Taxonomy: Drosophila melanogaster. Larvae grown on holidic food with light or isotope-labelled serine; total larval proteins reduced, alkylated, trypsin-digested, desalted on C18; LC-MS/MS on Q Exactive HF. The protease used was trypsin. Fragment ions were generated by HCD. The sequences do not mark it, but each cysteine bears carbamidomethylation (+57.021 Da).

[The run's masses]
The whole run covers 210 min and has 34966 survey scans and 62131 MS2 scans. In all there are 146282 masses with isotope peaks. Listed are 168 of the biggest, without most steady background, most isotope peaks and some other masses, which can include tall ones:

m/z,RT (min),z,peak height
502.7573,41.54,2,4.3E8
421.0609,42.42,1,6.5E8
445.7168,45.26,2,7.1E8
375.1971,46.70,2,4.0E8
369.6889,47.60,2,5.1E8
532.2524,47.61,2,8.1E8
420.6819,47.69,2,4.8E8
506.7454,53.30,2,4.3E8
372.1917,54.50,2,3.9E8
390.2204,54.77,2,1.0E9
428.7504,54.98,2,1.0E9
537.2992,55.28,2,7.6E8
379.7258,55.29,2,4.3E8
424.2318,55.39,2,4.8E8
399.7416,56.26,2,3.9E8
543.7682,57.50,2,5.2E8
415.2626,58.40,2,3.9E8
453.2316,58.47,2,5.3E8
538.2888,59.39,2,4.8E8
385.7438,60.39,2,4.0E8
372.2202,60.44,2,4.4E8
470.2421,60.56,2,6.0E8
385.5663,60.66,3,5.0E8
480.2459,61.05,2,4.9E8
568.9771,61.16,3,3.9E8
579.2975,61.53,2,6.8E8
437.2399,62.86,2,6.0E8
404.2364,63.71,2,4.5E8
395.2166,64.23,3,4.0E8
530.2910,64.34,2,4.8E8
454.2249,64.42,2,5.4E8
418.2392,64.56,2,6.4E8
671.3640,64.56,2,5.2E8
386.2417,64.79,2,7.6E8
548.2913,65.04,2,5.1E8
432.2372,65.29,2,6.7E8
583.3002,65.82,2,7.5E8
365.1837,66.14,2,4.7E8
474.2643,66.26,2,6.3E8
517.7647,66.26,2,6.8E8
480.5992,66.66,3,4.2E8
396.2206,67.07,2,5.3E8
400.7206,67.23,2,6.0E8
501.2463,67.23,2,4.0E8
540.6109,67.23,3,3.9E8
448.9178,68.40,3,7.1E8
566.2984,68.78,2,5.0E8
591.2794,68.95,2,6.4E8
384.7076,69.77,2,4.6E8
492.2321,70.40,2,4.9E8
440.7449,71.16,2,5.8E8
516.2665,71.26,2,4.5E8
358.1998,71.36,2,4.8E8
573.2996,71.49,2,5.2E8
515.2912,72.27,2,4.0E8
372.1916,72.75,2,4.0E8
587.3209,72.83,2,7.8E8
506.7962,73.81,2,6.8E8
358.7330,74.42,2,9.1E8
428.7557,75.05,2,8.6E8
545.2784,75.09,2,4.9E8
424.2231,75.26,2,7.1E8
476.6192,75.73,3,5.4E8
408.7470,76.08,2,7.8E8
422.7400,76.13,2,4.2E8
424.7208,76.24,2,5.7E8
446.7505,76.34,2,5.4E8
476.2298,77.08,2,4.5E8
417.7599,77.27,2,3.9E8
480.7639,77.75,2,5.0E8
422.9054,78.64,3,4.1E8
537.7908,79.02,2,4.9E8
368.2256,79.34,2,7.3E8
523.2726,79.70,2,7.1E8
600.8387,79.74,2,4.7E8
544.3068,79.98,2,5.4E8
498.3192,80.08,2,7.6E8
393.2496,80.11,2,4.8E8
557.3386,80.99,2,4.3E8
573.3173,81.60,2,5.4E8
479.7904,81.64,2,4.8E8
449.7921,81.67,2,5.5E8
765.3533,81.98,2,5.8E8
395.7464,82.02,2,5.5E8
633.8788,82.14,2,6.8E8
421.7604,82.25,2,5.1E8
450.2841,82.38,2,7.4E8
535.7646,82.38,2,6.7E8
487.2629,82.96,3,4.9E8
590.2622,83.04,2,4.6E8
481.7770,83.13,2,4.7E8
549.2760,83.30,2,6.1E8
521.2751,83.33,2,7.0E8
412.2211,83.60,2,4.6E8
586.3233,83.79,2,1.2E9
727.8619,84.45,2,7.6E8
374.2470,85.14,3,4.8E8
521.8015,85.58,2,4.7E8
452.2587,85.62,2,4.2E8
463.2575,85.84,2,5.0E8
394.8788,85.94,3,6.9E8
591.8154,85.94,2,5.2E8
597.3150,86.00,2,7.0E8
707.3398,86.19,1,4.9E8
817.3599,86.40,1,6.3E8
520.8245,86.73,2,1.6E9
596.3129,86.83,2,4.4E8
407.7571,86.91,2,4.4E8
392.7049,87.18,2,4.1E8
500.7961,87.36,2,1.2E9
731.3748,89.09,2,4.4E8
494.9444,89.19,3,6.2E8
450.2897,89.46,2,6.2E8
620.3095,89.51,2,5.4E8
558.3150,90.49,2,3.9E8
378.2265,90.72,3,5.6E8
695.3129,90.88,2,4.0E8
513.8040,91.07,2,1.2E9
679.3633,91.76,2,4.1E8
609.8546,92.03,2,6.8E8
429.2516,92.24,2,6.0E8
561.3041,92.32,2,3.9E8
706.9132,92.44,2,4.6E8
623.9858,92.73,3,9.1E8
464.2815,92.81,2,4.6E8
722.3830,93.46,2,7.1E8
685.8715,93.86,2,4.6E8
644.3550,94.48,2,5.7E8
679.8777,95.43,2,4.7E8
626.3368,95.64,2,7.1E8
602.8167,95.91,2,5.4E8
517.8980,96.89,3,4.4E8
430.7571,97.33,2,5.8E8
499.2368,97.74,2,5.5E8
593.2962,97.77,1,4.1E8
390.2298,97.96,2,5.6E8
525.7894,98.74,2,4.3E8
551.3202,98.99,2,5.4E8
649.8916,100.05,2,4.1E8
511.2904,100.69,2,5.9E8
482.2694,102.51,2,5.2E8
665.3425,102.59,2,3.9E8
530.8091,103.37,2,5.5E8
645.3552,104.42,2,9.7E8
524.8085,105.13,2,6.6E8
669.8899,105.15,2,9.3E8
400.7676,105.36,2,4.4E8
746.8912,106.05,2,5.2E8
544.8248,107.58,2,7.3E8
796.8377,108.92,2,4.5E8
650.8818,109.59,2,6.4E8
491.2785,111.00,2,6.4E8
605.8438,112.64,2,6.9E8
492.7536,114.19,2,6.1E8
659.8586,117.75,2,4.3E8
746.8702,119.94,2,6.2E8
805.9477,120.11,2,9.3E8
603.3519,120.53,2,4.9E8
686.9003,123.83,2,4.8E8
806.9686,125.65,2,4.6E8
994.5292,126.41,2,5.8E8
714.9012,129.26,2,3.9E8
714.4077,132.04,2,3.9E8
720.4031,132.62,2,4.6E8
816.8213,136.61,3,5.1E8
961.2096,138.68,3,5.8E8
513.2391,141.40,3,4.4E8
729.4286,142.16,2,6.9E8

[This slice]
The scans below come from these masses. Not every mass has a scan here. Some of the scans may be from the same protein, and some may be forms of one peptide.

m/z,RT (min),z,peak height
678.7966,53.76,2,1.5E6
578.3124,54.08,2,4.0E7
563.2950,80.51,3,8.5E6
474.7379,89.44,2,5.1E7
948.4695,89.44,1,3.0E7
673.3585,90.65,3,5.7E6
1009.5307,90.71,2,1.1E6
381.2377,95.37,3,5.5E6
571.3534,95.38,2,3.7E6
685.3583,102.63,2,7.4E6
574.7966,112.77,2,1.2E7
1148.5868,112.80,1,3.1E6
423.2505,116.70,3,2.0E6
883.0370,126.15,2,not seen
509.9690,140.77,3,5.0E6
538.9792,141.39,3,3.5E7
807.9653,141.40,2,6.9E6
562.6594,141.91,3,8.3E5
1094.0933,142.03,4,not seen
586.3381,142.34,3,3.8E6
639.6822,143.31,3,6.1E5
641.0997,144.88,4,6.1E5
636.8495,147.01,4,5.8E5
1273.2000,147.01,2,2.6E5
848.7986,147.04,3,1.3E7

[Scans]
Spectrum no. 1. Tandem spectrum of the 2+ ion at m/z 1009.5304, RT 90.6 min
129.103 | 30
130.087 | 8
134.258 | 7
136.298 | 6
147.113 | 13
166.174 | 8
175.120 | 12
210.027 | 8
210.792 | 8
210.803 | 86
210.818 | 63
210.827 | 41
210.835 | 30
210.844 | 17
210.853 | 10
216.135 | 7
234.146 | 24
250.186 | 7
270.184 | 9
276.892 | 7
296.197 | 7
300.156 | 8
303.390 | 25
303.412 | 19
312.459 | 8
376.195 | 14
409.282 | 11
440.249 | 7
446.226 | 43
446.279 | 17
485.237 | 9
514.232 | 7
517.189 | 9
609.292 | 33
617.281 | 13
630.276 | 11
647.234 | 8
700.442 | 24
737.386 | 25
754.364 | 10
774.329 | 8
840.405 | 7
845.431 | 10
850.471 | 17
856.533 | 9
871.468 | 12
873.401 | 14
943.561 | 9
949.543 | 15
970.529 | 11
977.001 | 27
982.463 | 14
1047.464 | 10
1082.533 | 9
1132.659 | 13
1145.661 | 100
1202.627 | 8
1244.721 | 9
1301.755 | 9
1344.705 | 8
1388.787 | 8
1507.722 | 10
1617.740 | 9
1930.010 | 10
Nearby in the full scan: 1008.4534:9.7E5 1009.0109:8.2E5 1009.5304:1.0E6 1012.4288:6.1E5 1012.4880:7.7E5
Explained peaks: 147.113: y1 +K; 234.146: y2 +S; 446.226: y4 +PD; 609.292: y5 +Y; 737.386: y6 +K; 850.471: y7 +I; 949.543: y8 +V; 1145.661: y10 +PV; 1244.721: y11 +V; 1301.755: y12 +G; 1388.787: y13 +S; 300.156: b3 +IAD; 630.276: b6 +SNE; 774.329: b8 +SG; 873.401: b9 +V; 129.103: y1-H2O; 130.087: y1-NH3; 216.135: y2-H2O; 296.197: int VPV; 409.282: int PVVI; 700.442: int PVVIKY
Peptide: IADSNESGVPVVIKYPDSK (99%)
Source protein: Iron-sulfur cluster transfer protein Nubpl (Nubpl, Q9V9M8)

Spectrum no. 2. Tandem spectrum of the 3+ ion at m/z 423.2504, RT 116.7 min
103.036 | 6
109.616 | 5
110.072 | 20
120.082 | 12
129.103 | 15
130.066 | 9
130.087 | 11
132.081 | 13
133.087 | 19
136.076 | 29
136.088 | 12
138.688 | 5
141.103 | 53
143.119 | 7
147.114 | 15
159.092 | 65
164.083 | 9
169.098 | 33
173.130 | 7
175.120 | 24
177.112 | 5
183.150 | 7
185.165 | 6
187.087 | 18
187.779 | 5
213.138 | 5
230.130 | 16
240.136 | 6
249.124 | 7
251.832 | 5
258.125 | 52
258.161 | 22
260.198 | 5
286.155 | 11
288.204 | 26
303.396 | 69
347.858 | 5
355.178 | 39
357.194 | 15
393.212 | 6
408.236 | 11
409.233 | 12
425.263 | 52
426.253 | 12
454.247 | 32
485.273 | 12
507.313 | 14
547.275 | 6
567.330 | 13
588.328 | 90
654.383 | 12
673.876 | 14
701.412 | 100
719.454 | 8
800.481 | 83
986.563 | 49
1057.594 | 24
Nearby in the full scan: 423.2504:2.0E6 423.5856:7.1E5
Explained peaks: 175.120: y1 +R; 288.204: y2 +I; 425.263: y3 +H; 213.138: y3²⁺; 588.328: y4 +Y; 701.412: y5 +L; 800.481: y6 +V; 986.563: y7 +W; 1057.594: y8 +A; 567.330: b5; 408.236: y3-NH3; 286.155: y4-NH3²⁺; 485.273: y7-NH3²⁺; 183.150: a2; 141.103: int PA-CO; 169.098: int PA; 230.130: int AW-CO; 258.125: int AW; 355.178: int PAW; 357.194: int AWV; 454.247: int PAWV; 110.072: Imm-H; 136.076: Imm-Y; 159.092: Imm-W
Peptide: IPAWVLYHIR (99%)
Source protein: Cytochrome c oxidase subunit 8, isoform A (COX8, Q9VP19)

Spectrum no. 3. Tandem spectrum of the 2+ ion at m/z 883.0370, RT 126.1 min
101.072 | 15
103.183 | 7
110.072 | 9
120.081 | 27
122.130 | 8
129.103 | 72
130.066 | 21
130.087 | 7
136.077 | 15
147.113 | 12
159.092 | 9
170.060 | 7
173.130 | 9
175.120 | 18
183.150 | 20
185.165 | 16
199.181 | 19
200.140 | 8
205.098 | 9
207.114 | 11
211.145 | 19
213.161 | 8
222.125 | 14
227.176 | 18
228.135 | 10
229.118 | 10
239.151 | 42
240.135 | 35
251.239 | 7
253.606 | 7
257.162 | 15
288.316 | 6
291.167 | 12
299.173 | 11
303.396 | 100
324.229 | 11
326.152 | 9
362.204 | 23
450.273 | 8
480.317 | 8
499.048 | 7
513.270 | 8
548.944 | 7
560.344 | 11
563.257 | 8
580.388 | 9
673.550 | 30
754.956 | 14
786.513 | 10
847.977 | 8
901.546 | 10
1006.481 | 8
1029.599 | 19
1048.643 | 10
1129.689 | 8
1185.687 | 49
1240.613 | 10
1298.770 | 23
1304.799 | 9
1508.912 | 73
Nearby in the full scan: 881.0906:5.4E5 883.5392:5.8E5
Explained peaks: 147.113: y1 +K; 291.167: y3 +SG; 362.204: y4 +A; 560.344: y6 +VV; 786.513: y8 +II; 901.546: y9 +D; 1029.599: y10 +Q; 1185.687: y12 +GV; 1298.770: y13 +I; 1508.912: y15 +PI; 754.956: y15²⁺; 257.162: b2 +KQ; 580.388: b5 +PII; 1304.799: b12; 129.103: y1-H2O; 130.087: y1-NH3; 239.151: b2-H2O; 240.135: b2-NH3; 450.273: b4-NH3; 324.229: int PII; 480.317: int PIIGV; 101.072: Imm-Q
Peptide: KQPIIGVQDIIVVASGK (99%)
Source protein: Iron-sulfur cluster transfer protein Nubpl (Nubpl, Q9V9M8)

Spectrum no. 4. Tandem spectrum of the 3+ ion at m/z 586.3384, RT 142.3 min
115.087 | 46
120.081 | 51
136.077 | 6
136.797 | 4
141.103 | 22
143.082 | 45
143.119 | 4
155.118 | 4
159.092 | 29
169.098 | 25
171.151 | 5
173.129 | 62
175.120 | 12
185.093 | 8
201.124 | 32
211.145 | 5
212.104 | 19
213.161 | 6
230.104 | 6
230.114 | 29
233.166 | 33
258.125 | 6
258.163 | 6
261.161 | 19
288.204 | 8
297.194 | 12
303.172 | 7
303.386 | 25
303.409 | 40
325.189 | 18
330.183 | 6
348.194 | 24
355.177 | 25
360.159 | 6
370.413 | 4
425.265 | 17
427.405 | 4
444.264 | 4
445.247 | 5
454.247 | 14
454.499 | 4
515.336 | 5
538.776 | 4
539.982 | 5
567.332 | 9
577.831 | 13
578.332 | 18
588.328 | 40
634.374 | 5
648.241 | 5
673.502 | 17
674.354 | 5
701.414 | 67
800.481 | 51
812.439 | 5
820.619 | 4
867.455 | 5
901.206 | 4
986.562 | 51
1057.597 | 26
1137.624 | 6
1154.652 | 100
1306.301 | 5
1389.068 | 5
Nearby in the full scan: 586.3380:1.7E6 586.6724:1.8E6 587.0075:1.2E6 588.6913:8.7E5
Compared with scan 2, the neutral mass is about 489.26 Da heavier. The peaks in common include that scan's y1, y2, y3, y4, y5, y6, y7 and y8.
Explained peaks: 175.120: y1 +R; 288.204: y2 +I; 425.265: y3 +H; 588.328: y4 +Y; 701.414: y5 +L; 800.481: y6 +V; 986.562: y7 +W; 1057.597: y8 +A; 1154.652: y9 +P; 577.831: y9²⁺; 634.374: y10²⁺ +I; 143.082: b2 +AA; 230.114: b3 +S; 1137.624: y9-NH3; 212.104: b3-H2O; 325.189: b4-H2O; 115.087: a2; 141.103: int PA-CO; 169.098: int PA; 173.129: int SL-CO; 201.124: int SL; 211.145: int IP; 213.161: int VL; 233.166: int LF-CO; 258.125: int AW; 261.161: int LF; 330.183: int SLF-H2O; 348.194: int SLF; 355.177: int PAW; 454.247: int PAWV; 567.332: int PAWVL; 120.081: Imm-F; 136.077: Imm-Y; 159.092: Imm-W; 578.332: y9²⁺ iso1
Peptide: AASLFIPAWVLYHIR (99%)
Source protein: Cytochrome c oxidase subunit 8, isoform A (COX8, Q9VP19)

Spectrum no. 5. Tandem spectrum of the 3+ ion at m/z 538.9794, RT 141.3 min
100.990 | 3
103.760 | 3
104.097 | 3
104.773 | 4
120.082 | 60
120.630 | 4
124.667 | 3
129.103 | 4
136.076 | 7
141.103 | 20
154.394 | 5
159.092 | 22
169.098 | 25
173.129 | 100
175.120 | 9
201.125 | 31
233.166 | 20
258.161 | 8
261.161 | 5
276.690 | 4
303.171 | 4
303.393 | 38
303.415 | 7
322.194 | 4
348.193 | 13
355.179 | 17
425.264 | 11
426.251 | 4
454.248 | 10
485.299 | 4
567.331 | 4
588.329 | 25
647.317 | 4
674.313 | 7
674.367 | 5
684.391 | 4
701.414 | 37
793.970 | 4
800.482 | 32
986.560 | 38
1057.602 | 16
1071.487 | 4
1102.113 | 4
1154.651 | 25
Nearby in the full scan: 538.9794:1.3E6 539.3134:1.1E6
Compared with scan 4, this peptide measures about 142.08 Da lighter. Recurring here: scan 4's y1, y3, y4, y5, y6, y7, y8 and y9.
Explained peaks: 175.120: y1 +R; 425.264: y3 +HI; 588.329: y4 +Y; 701.414: y5 +L; 800.482: y6 +V; 986.560: y7 +W; 1057.602: y8 +A; 1154.651: y9 +P; 201.125: b2 +SL; 348.193: b3 +F; 684.391: y5-NH3; 173.129: a2; 141.103: int PA-CO; 169.098: int PA; 233.166: int LF-CO; 261.161: int LF; 355.179: int PAW; 454.248: int PAWV; 567.331: int PAWVL; 120.082: Imm-F; 136.076: Imm-Y; 159.092: Imm-W
Peptide: SLFIPAWVLYHIR (99%)
Source protein: Cytochrome c oxidase subunit 8, isoform A (COX8, Q9VP19)

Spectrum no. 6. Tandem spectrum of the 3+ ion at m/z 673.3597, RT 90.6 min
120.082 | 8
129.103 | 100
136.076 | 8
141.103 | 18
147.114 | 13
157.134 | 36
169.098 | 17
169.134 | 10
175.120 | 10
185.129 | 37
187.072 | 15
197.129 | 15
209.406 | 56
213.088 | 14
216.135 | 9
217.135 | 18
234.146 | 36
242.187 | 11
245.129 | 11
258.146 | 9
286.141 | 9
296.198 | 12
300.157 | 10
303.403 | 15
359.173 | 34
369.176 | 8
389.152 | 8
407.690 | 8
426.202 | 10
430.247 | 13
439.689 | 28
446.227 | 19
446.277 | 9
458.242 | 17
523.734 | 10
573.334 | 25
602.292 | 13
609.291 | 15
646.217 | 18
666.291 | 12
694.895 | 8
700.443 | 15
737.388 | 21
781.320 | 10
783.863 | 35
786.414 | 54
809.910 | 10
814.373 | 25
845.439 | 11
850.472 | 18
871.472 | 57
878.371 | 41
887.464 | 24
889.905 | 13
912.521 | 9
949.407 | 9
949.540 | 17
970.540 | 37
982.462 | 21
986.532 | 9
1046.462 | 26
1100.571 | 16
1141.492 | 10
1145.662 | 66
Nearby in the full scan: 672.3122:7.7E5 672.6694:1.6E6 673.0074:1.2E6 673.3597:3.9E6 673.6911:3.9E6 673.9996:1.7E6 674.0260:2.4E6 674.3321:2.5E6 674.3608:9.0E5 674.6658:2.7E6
Same neutral mass as scan 1, at another charge and at about the same time. Recurring here: scan 1's y1, y2, y4, y5, y6, y7, y8 and y10.
Explained peaks: 147.114: y1 +K; 234.146: y2 +S; 446.227: y4 +PD; 609.291: y5 +Y; 737.388: y6 +K; 850.472: y7 +I; 949.540: y8 +V; 1145.662: y10 +PV; 573.334: y10²⁺; 694.895: y13²⁺ +SGV; 185.129: b2 +IA; 300.157: b3 +D; 129.103: y1-H2O; 216.135: y2-H2O; 369.176: b4-H2O; 157.134: a2; 296.198: int VPV; 700.443: int PVVIKY; 136.076: Imm-Y
Peptide: IADSNESGVPVVIKYPDSK (99%)
Source protein: Iron-sulfur cluster transfer protein Nubpl (Nubpl, Q9V9M8)

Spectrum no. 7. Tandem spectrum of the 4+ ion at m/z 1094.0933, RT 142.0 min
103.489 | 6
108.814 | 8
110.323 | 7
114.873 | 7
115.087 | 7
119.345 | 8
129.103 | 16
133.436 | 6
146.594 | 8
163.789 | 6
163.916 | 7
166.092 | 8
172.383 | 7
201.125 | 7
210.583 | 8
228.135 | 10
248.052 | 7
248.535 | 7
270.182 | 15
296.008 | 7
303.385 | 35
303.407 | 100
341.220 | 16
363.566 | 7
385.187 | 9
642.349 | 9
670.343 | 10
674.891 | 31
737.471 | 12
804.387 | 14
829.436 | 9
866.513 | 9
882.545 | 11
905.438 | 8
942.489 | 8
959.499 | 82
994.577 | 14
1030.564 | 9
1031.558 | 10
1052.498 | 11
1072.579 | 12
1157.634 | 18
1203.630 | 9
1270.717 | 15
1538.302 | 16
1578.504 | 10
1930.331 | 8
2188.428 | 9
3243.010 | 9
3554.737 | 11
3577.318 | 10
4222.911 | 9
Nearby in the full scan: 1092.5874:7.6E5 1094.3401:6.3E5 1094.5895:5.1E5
Explained peaks: 959.499: y8; 1072.579: y9 +I; 1203.630: y10 +M; 270.182: b3 +VGL; 670.343: b7; 129.103: a2; 642.349: a7
Peptide: VGLLDGDIFGPTIPLLMNVHGEPVVNDKNLMIPPQNYNVK at M+2 (50%); alternatively something else (50%)
Source protein: Iron-sulfur cluster transfer protein Nubpl (Nubpl, Q9V9M8), if the peptide is right

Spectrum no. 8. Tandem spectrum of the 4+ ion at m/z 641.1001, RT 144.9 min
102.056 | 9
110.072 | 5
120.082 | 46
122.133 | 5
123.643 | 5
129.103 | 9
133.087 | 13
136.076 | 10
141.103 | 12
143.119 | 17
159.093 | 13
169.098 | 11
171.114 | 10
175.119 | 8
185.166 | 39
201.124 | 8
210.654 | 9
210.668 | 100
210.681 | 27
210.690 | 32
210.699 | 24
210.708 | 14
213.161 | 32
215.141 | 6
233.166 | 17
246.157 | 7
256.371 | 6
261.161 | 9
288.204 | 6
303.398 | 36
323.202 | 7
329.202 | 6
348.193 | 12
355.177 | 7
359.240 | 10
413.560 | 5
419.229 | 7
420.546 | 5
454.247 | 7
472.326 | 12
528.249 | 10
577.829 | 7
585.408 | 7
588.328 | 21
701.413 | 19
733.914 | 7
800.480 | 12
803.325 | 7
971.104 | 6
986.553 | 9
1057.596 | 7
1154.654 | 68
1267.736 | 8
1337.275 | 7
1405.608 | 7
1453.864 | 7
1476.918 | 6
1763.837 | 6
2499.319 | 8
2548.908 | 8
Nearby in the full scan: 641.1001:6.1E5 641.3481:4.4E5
Explained peaks: 175.119: y1 +R; 288.204: y2 +I; 588.328: y4 +YH; 701.413: y5 +L; 800.480: y6 +V; 986.553: y7 +W; 1057.596: y8 +A; 1154.654: y9 +P; 577.829: y9²⁺; 1267.736: y10 +I; 213.161: b2 +VI; 185.166: a2; 348.193: int SLF; 355.177: int PAW; 419.229: int ASLF; 454.247: int PAWV; 110.072: Imm-H; 120.082: Imm-F; 136.076: Imm-Y; 159.093: Imm-W
Peptide: VILGGGM[Oxidation]CAASLFIPAWVLYHIR at M+1 (90%)
Source protein: Cytochrome c oxidase subunit 8, isoform A (COX8, Q9VP19)

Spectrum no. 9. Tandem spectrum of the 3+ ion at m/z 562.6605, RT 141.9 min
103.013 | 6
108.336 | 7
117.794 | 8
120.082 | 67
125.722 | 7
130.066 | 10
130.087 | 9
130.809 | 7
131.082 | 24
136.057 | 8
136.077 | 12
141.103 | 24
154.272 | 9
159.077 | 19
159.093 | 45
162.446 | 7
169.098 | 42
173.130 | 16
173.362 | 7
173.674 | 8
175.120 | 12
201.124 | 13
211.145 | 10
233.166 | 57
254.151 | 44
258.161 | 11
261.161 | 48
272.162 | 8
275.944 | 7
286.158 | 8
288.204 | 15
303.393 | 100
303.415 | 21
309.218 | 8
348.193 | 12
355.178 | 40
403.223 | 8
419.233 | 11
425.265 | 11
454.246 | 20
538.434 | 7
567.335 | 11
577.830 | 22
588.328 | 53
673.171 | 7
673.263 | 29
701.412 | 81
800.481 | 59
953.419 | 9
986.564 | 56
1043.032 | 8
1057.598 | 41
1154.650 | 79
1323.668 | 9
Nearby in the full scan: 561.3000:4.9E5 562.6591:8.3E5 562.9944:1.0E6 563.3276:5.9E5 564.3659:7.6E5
Compared with scan 4, this peptide measures about 71.03 Da lighter. Shared peaks include that scan's y3, y4, y5, y6, y7, y8, y9 and y9²⁺. Shifted by that mass: that scan's b3 to 159.077 (b2 here).
Explained peaks: 175.120: y1 +R; 288.204: y2 +I; 425.265: y3 +H; 588.328: y4 +Y; 701.412: y5 +L; 800.481: y6 +V; 986.564: y7 +W; 1057.598: y8 +A; 1154.650: y9 +P; 577.830: y9²⁺; 159.077: b2 +AS; 272.162: b3 +L; 419.233: b4 +F; 286.158: y4-NH3²⁺; 254.151: b3-H2O; 131.082: a2; 141.103: int PA-CO; 169.098: int PA; 173.130: int SL-CO; 201.124: int SL; 211.145: int IP; 233.166: int LF-CO; 261.161: int LF; 348.193: int SLF; 355.178: int PAW; 454.246: int PAWV; 567.335: int PAWVL; 120.082: Imm-F; 136.077: Imm-Y; 159.093: Imm-W
Peptide: ASLFIPAWVLYHIR (99%)
Source protein: Cytochrome c oxidase subunit 8, isoform A (COX8, Q9VP19)

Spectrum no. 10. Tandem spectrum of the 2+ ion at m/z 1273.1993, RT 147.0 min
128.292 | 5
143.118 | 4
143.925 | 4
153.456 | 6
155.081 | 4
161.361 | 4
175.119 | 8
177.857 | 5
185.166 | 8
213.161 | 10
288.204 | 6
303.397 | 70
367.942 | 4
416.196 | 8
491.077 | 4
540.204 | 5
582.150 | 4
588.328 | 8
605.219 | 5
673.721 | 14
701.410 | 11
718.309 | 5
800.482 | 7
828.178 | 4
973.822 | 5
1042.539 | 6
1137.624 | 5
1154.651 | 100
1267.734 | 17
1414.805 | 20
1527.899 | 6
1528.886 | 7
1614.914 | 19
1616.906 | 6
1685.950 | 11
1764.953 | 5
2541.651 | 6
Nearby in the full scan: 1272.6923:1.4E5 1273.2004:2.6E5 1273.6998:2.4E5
Explained peaks: 175.119: y1 +R; 288.204: y2 +I; 588.328: y4 +YH; 701.410: y5 +L; 800.482: y6 +V; 1154.651: y9 +PAW; 1267.734: y10 +I; 1414.805: y11 +F; 1527.899: y12 +L; 1614.914: y13 +S; 1685.950: y14 +A; 213.161: b2 +VI; 1137.624: y9-NH3; 185.166: a2
Peptide: VILGGGMCAASLFIPAWVLYHIR at M+1 (99%)
Source protein: Cytochrome c oxidase subunit 8, isoform A (COX8, Q9VP19)

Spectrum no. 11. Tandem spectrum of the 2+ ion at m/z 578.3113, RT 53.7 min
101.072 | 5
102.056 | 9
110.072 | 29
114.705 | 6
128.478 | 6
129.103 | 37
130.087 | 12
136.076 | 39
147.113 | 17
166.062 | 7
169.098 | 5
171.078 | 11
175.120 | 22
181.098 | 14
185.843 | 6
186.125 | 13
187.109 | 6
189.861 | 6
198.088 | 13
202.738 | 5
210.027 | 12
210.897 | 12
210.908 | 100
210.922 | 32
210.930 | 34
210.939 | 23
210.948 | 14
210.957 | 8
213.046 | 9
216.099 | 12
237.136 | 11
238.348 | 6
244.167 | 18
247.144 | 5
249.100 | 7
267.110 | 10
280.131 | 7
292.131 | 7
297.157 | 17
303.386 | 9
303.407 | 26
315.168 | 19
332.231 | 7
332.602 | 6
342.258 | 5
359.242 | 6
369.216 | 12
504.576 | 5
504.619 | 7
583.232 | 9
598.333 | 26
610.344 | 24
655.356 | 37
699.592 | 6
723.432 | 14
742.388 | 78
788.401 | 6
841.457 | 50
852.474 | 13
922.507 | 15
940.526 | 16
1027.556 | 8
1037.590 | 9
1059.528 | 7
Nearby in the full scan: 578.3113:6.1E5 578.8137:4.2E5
Explained peaks: 175.120: y1 +R; 598.333: y5; 655.356: y6 +G; 742.388: y7 +S; 841.457: y8 +V; 940.526: y9 +V; 1027.556: y10 +S; 216.099: b2 +QS; 315.168: b3 +V; 922.507: y9-H2O; 198.088: b2-H2O; 297.157: b3-H2O; 101.072: a1
Peptide: QSVVSGPPTQR (99%)
Source protein: Cytochrome c oxidase subunit 8, isoform A (COX8, Q9VP19)

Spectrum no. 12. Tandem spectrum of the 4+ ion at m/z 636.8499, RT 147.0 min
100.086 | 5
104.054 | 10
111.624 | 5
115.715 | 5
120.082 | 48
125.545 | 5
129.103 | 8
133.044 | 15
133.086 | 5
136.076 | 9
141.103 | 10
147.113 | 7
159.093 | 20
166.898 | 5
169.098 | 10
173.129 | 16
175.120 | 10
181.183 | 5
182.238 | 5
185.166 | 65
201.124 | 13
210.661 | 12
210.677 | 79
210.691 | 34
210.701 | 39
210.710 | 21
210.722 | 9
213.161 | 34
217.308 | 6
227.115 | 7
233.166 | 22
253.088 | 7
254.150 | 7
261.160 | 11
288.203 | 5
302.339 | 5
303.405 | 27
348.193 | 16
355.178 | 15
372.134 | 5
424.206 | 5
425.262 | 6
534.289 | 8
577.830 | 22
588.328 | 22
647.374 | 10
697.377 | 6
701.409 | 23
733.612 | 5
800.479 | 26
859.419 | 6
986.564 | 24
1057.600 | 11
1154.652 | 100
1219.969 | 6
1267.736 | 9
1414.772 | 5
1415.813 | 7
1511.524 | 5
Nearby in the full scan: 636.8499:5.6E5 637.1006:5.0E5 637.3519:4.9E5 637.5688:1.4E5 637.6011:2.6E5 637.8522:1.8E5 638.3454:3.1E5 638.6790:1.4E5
Against scan 4, this peptide measures about 787.38 Da heavier. Shared peaks include that scan's y3, y4, y5, y6, y7, y8, y9 and y9²⁺.
Explained peaks: 175.120: y1 +R; 288.203: y2 +I; 425.262: y3 +H; 588.328: y4 +Y; 701.409: y5 +L; 800.479: y6 +V; 986.564: y7 +W; 1057.600: y8 +A; 1154.652: y9 +P; 577.830: y9²⁺; 1267.736: y10 +I; 213.161: b2 +VI; 859.419: b9; 185.166: a2; 141.103: int PA-CO; 169.098: int PA; 173.129: int SL-CO; 201.124: int SL; 233.166: int LF-CO; 261.160: int LF; 348.193: int SLF; 355.178: int PAW; 104.054: Imm-M; 120.082: Imm-F; 133.044: Imm-C(cam); 136.076: Imm-Y; 159.093: Imm-W
Peptide: VILGGGMCAASLFIPAWVLYHIR (99%)
Source protein: Cytochrome c oxidase subunit 8, isoform A (COX8, Q9VP19)

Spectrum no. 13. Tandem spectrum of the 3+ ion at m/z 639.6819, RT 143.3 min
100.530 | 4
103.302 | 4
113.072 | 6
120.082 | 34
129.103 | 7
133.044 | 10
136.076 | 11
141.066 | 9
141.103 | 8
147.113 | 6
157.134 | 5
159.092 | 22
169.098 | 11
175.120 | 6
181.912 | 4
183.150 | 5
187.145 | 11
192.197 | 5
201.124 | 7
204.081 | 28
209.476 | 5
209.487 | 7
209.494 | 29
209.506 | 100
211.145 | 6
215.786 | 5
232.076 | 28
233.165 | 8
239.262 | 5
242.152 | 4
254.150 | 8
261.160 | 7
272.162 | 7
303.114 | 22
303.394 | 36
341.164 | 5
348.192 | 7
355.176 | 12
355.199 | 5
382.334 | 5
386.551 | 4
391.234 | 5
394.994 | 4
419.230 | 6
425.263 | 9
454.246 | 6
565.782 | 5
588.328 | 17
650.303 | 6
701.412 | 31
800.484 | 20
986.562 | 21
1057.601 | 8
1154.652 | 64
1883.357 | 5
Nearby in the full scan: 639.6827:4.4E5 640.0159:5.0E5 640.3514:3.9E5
Compared with scan 4, the neutral mass is about 160.03 Da heavier. The peaks in common include that scan's y1, y3, y4, y5, y6, y7, y8 and y9. Shifted by that mass: scan 4's b2 to 303.114 (b3 here).
Explained peaks: 175.120: y1 +R; 425.263: y3 +HI; 588.328: y4 +Y; 701.412: y5 +L; 800.484: y6 +V; 986.562: y7 +W; 1057.601: y8 +A; 1154.652: y9 +P; 232.076: b2 +CA; 303.114: b3 +A; 650.303: b6 +SLF; 133.044: a1; 204.081: a2; 141.103: int PA-CO; 169.098: int PA; 183.150: int IP-CO; 201.124: int SL; 211.145: int IP; 233.165: int LF-CO; 254.150: int ASL-H2O; 261.160: int LF; 272.162: int ASL; 348.192: int SLF; 355.176: int PAW; 419.230: int ASLF; 454.246: int PAWV; 120.082: Imm-F; 136.076: Imm-Y; 159.092: Imm-W
Peptide: CAASLFIPAWVLYHIR (99%)
Source protein: Cytochrome c oxidase subunit 8, isoform A (COX8, Q9VP19)

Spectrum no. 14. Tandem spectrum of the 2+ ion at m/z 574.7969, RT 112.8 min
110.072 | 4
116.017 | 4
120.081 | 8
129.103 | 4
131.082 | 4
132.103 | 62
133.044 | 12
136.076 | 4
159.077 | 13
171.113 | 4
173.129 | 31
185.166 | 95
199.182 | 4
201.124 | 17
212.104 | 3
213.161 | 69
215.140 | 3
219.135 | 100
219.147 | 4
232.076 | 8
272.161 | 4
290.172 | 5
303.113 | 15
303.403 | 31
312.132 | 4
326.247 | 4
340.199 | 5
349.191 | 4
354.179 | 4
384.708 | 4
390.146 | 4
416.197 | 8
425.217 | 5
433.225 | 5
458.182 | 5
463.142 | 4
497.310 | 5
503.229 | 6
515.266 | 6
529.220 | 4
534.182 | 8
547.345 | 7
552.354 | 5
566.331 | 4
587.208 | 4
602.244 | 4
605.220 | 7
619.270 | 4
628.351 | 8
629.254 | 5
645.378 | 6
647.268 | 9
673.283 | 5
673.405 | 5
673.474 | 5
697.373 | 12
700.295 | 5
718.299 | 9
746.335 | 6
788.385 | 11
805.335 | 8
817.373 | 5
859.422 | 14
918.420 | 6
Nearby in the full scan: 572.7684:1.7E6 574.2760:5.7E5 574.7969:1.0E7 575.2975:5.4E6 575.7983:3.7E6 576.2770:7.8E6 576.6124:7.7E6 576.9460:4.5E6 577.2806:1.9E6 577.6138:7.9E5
Explained peaks: 132.103: y1 +L; 219.135: y2 +S; 290.172: y3 +A; 213.161: b2 +VI; 326.247: b3 +L; 497.310: b6 +GGG; 628.351: b7 +M; 788.385: b8 +C; 859.422: b9 +A; 201.124: y2-H2O; 272.161: y3-H2O; 503.229: y5-H2O; 805.335: y9-H2O; 918.420: y10-H2O; 185.166: a2; 131.082: int AS-CO; 159.077: int AS; 171.113: int LG; 232.076: int CA; 303.113: int CAA; 390.146: int CAAS; 133.044: Imm-C(cam)
Peptide: VILGGGMCAASL (99%)
Source protein: Cytochrome c oxidase subunit 8, isoform A (COX8, Q9VP19)

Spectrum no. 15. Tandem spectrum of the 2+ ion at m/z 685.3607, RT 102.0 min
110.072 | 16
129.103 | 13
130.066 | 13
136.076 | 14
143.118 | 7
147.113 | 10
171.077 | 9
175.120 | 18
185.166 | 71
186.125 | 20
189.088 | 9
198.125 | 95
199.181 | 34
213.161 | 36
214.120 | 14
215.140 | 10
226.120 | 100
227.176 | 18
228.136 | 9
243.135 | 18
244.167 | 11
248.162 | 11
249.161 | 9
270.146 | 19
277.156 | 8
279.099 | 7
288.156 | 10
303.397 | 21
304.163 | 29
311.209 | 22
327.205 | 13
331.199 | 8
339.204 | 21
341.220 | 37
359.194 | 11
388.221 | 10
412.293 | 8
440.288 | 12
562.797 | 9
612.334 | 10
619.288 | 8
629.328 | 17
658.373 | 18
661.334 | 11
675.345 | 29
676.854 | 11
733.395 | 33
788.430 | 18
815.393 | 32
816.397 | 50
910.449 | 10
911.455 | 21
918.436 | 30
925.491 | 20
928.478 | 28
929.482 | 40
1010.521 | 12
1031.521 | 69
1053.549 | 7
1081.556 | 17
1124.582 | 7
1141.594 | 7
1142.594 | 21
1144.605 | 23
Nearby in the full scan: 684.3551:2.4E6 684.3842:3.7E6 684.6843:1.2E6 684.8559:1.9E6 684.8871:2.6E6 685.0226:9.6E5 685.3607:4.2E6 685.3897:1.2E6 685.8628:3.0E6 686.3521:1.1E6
Explained peaks: 147.113: y1 +K; 910.449: y8; 189.088: b2 +ST; 288.156: b3 +V; 359.194: b4 +A; 129.103: y1-H2O; 171.077: b2-H2O; 270.146: b3-H2O; 331.199: a4; 675.345: prec-H2O²⁺; 911.455: y8 iso1
Peptide: STVAVNFACSLAK at M+2 (65%); alternatively something else (35%)
Source protein: Iron-sulfur cluster transfer protein Nubpl (Nubpl, Q9V9M8), if the peptide is right

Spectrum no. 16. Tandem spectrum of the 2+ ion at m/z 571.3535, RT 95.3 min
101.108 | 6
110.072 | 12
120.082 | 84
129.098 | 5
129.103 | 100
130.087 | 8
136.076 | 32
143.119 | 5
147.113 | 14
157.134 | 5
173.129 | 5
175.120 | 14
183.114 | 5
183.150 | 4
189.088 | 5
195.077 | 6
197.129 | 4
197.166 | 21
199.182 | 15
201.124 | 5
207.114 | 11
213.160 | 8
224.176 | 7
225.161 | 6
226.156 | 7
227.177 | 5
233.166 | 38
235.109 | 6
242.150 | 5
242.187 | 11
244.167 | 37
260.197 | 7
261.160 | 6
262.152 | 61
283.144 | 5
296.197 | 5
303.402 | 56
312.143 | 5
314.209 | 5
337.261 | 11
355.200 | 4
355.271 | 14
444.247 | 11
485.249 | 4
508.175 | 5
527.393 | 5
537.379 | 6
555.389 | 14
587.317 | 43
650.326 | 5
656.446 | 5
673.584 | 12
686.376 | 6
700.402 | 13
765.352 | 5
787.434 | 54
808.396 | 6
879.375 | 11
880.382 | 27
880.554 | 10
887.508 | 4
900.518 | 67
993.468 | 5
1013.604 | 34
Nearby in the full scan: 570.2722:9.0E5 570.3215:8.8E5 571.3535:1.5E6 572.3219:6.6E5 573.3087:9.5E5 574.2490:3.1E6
Explained peaks: 175.120: y1 +R; 262.152: y2 +S; 587.317: y5 +PLD; 700.402: y6 +L; 787.434: y7 +S; 900.518: y8 +I; 1013.604: y9 +L; 242.187: b2 +KL; 355.271: b3 +I; 555.389: b5 +SL; 880.554: b8 +PLD; 224.176: b2-H2O; 225.161: b2-NH3; 337.261: b3-H2O; 537.379: b5-H2O; 101.108: a1; 527.393: a5; 296.197: int LIS-H2O; 314.209: int LIS
Peptide: KLISLPLDSR (99%)
Source protein: Iron-sulfur cluster transfer protein Nubpl (Nubpl, Q9V9M8)

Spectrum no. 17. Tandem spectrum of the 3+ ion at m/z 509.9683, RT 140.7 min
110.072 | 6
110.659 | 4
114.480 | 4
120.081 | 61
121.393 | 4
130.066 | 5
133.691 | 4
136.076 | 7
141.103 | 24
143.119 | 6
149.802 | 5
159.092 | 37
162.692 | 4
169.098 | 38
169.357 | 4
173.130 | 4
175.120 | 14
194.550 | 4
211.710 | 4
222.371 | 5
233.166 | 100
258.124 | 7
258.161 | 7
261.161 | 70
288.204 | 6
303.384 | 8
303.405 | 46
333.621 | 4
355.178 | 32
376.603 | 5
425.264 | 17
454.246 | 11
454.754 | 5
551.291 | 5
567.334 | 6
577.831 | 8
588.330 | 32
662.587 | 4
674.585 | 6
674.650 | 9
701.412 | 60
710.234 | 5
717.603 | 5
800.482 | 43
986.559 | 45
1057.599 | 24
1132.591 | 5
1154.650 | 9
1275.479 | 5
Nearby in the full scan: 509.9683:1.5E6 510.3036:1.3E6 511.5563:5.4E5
Against scan 5, this peptide measures about 87.03 Da lighter. The peaks in common include that scan's y1, y3, y4, y5, y6, y7, y8 and y9. Shifted by that mass: scan 5's b3 to 261.161 (b2 here).
Explained peaks: 175.120: y1 +R; 288.204: y2 +I; 425.264: y3 +H; 588.330: y4 +Y; 701.412: y5 +L; 800.482: y6 +V; 986.559: y7 +W; 1057.599: y8 +A; 1154.650: y9 +P; 577.831: y9²⁺; 261.161: b2 +LF; 233.166: a2; 141.103: int PA-CO; 169.098: int PA; 258.124: int AW; 355.178: int PAW; 454.246: int PAWV; 567.334: int PAWVL; 110.072: Imm-H; 120.081: Imm-F; 136.076: Imm-Y; 159.092: Imm-W
Peptide: LFIPAWVLYHIR (99%)
Source protein: Cytochrome c oxidase subunit 8, isoform A (COX8, Q9VP19)

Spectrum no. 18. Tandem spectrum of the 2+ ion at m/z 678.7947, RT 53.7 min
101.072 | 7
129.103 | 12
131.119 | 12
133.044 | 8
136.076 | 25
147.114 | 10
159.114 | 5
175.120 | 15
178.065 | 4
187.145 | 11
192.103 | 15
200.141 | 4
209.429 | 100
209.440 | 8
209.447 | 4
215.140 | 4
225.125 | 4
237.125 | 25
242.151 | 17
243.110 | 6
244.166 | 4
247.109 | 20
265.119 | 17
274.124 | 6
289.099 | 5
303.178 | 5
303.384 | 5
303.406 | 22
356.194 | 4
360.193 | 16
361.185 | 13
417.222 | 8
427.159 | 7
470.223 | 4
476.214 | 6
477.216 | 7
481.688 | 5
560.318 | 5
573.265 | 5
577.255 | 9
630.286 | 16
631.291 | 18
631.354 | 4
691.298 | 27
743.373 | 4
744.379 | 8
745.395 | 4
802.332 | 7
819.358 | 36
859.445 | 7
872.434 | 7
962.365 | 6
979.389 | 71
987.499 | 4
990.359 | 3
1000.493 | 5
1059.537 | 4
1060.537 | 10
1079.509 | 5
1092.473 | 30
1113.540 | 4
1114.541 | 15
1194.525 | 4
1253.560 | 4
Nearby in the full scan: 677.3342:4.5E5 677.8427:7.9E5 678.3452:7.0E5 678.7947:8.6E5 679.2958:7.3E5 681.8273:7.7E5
Explained peaks: 175.120: y1 +R; 303.178: y2 +Q; 417.222: y3 +N; 577.255: y4 +C; 691.298: y5 +N; 819.358: y6 +Q; 979.389: y7 +C; 1092.473: y8 +I; 265.119: b2 +YT; 802.332: y6-NH3; 962.365: y7-NH3; 481.688: y7-NH3²⁺; 247.109: b2-H2O; 360.193: b3-H2O; 237.125: a2; 187.145: int TI-CO; 215.140: int TI; 243.110: int QN; 274.124: int IC; 289.099: int CQ; 101.072: Imm-Q; 133.044: Imm-C(cam); 136.076: Imm-Y
Peptide: YTICQNCNQR (99%)
Source protein: Iron-sulfur cluster transfer protein Nubpl (Nubpl, Q9V9M8)

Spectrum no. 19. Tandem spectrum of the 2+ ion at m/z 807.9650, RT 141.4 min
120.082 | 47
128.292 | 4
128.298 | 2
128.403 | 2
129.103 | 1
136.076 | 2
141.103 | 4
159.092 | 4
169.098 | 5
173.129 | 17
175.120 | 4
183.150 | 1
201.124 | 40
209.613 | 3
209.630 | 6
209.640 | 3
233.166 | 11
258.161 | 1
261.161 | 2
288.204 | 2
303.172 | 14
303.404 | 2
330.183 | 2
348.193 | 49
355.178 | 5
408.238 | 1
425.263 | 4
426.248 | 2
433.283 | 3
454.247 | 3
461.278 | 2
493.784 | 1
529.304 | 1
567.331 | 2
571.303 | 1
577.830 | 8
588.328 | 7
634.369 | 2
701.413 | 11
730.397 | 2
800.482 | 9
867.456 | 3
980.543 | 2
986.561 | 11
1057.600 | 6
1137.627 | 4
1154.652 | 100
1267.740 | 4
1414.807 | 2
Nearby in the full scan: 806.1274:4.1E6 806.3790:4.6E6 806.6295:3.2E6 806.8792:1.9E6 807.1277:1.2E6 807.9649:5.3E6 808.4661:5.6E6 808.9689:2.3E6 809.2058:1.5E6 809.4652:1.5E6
Same neutral mass as scan 5, at another charge and at about the same time. Recurring here: that scan's y1, y3, y4, y5, y6, y7, y8 and y9.
Explained peaks: 175.120: y1 +R; 288.204: y2 +I; 425.263: y3 +H; 588.328: y4 +Y; 701.413: y5 +L; 800.482: y6 +V; 986.561: y7 +W; 493.784: y7²⁺; 1057.600: y8 +A; 529.304: y8²⁺; 1154.652: y9 +P; 577.830: y9²⁺; 1267.740: y10 +I; 634.369: y10²⁺; 1414.807: y11 +F; 201.124: b2 +SL; 348.193: b3 +F; 461.278: b4 +I; 408.238: y3-NH3; 571.303: y4-NH3; 1137.627: y9-NH3; 330.183: b3-H2O; 173.129: a2; 433.283: a4; 141.103: int PA-CO; 169.098: int PA; 233.166: int LF-CO; 261.161: int LF; 355.178: int PAW; 454.247: int PAWV; 567.331: int PAWVL; 730.397: int PAWVLY; 120.082: Imm-F; 136.076: Imm-Y; 159.092: Imm-W
Peptide: SLFIPAWVLYHIR (99%)
Source protein: Cytochrome c oxidase subunit 8, isoform A (COX8, Q9VP19)

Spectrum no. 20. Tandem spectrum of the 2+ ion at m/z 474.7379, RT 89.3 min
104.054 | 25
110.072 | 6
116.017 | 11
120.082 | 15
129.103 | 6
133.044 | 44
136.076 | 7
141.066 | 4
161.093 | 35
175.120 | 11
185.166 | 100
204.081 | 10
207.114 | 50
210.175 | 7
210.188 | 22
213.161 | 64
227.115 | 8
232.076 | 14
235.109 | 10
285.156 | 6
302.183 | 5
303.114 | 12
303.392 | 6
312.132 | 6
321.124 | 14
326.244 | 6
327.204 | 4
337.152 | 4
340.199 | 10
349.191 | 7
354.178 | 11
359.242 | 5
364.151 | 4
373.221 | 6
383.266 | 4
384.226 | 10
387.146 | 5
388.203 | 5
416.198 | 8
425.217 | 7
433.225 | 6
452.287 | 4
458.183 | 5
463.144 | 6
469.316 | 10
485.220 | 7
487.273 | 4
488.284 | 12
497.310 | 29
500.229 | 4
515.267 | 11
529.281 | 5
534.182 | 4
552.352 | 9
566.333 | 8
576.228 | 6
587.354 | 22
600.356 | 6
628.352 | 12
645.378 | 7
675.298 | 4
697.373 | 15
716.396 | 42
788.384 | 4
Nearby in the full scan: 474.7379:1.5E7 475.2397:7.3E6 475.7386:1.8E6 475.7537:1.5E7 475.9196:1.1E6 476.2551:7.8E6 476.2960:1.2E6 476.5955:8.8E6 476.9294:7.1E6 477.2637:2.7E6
Against scan 14, this peptide measures about 200.12 Da lighter. The peaks in common include that scan's b2, b3, b6, b7 and b8.
Explained peaks: 161.093: y2 +AA; 321.124: y3 +C; 213.161: b2 +VI; 326.244: b3 +L; 383.266: b4 +G; 497.310: b6 +GG; 628.352: b7 +M; 788.384: b8 +C; 303.114: y3-H2O; 185.166: a2; 469.316: a6; 600.356: a7; 285.156: int LGGG; 104.054: Imm-M; 133.044: Imm-C(cam)
Peptide: VILGGGMCAA (99%)
Source protein: Cytochrome c oxidase subunit 8, isoform A (COX8, Q9VP19)

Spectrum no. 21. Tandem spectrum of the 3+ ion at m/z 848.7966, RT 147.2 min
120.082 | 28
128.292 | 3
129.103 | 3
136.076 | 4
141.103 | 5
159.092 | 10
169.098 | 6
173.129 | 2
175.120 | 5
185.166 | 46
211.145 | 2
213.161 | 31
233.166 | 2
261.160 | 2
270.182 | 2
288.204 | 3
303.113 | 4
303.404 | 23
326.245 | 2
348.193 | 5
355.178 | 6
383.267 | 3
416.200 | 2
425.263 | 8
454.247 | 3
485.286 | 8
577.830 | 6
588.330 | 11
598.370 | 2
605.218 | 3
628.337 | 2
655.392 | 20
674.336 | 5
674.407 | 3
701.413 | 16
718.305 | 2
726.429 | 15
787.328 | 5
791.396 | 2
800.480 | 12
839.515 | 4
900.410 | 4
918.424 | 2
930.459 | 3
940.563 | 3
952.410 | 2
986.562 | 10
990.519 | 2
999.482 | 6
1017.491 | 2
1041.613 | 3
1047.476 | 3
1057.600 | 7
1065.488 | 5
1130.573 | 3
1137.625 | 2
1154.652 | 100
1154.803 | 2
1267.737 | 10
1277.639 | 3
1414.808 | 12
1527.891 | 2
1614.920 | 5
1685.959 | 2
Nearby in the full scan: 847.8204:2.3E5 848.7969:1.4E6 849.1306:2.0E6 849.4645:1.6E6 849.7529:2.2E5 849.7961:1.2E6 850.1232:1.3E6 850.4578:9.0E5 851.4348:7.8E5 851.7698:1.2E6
Same neutral mass as scan 12, at another charge and at about the same time. Recurring here: that scan's y4, y5, y6, y7, y8, y9, y9²⁺ and y10.
Explained peaks: 175.120: y1 +R; 288.204: y2 +I; 425.263: y3 +H; 588.330: y4 +Y; 701.413: y5 +L; 800.480: y6 +V; 986.562: y7 +W; 1057.600: y8 +A; 1154.652: y9 +P; 577.830: y9²⁺; 1267.737: y10 +I; 1414.808: y11 +F; 1527.891: y12 +L; 1614.920: y13 +S; 1685.959: y14 +A; 213.161: b2 +VI; 326.245: b3 +L; 383.267: b4 +G; 930.459: b10; 1017.491: b11 +S; 1130.573: b12 +L; 1277.639: b13 +F; 1137.625: y9-NH3; 999.482: b11-H2O; 185.166: a2; 141.103: int PA-CO; 169.098: int PA; 211.145: int IP; 233.166: int LF-CO; 261.160: int LF; 303.113: int CAA; 348.193: int SLF; 355.178: int PAW; 454.247: int PAWV; 120.082: Imm-F; 136.076: Imm-Y; 159.092: Imm-W
Peptide: VILGGGMCAASLFIPAWVLYHIR (99%)
Source protein: Cytochrome c oxidase subunit 8, isoform A (COX8, Q9VP19)

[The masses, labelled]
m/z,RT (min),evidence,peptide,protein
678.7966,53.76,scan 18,YTICQNCNQR,Nubpl
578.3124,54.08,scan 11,QSVVSGPPTQR,COX8
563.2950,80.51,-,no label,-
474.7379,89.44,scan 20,VILGGGMCAA,COX8
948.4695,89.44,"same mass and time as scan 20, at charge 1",VILGGGMCAA,COX8
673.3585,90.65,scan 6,IADSNESGVPVVIKYPDSK,Nubpl
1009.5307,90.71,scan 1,IADSNESGVPVVIKYPDSK,Nubpl
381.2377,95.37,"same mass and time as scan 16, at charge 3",KLISLPLDSR,Nubpl
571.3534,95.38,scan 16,KLISLPLDSR,Nubpl
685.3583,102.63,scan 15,STVAVNFACSLAK at M+2 (uncertain),"Nubpl, if the peptide is right"
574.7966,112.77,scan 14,VILGGGMCAASL,COX8
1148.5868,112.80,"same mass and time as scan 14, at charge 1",VILGGGMCAASL,COX8
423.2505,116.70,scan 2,IPAWVLYHIR,COX8
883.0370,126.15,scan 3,KQPIIGVQDIIVVASGK,Nubpl
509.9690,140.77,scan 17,LFIPAWVLYHIR,COX8
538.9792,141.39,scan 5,SLFIPAWVLYHIR,COX8
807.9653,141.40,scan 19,SLFIPAWVLYHIR,COX8
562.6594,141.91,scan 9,ASLFIPAWVLYHIR,COX8
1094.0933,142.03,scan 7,VGLLDGDIFGPTIPLLMNVHGEPVVNDKNLMIPPQNYNVK at M+2 (only a guess),"Nubpl, if the peptide is right"
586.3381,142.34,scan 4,AASLFIPAWVLYHIR,COX8
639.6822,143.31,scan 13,CAASLFIPAWVLYHIR,COX8
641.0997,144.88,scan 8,VILGGGM[Oxidation]CAASLFIPAWVLYHIR at M+1,COX8
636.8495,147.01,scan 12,VILGGGMCAASLFIPAWVLYHIR,COX8
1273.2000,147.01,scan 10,VILGGGMCAASLFIPAWVLYHIR at M+1,COX8
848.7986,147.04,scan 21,VILGGGMCAASLFIPAWVLYHIR,COX8

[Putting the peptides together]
- Scans 1, 3, 6, 16 and 18: 4 peptides of Iron-sulfur cluster transfer protein Nubpl (Nubpl, Q9V9M8). These scans cover residues 32-48, 211-220 and 235-263 of its 293 residues. Scans 7 and 15 may belong here too.
- Scans 2, 4, 5, 8, 9, 10, 11, 12, 13, 14, 17, 19, 20 and 21: 10 peptides of Cytochrome c oxidase subunit 8, isoform A (COX8, Q9VP19). These scans cover residues 23-33 and 40-62 of its 68 residues.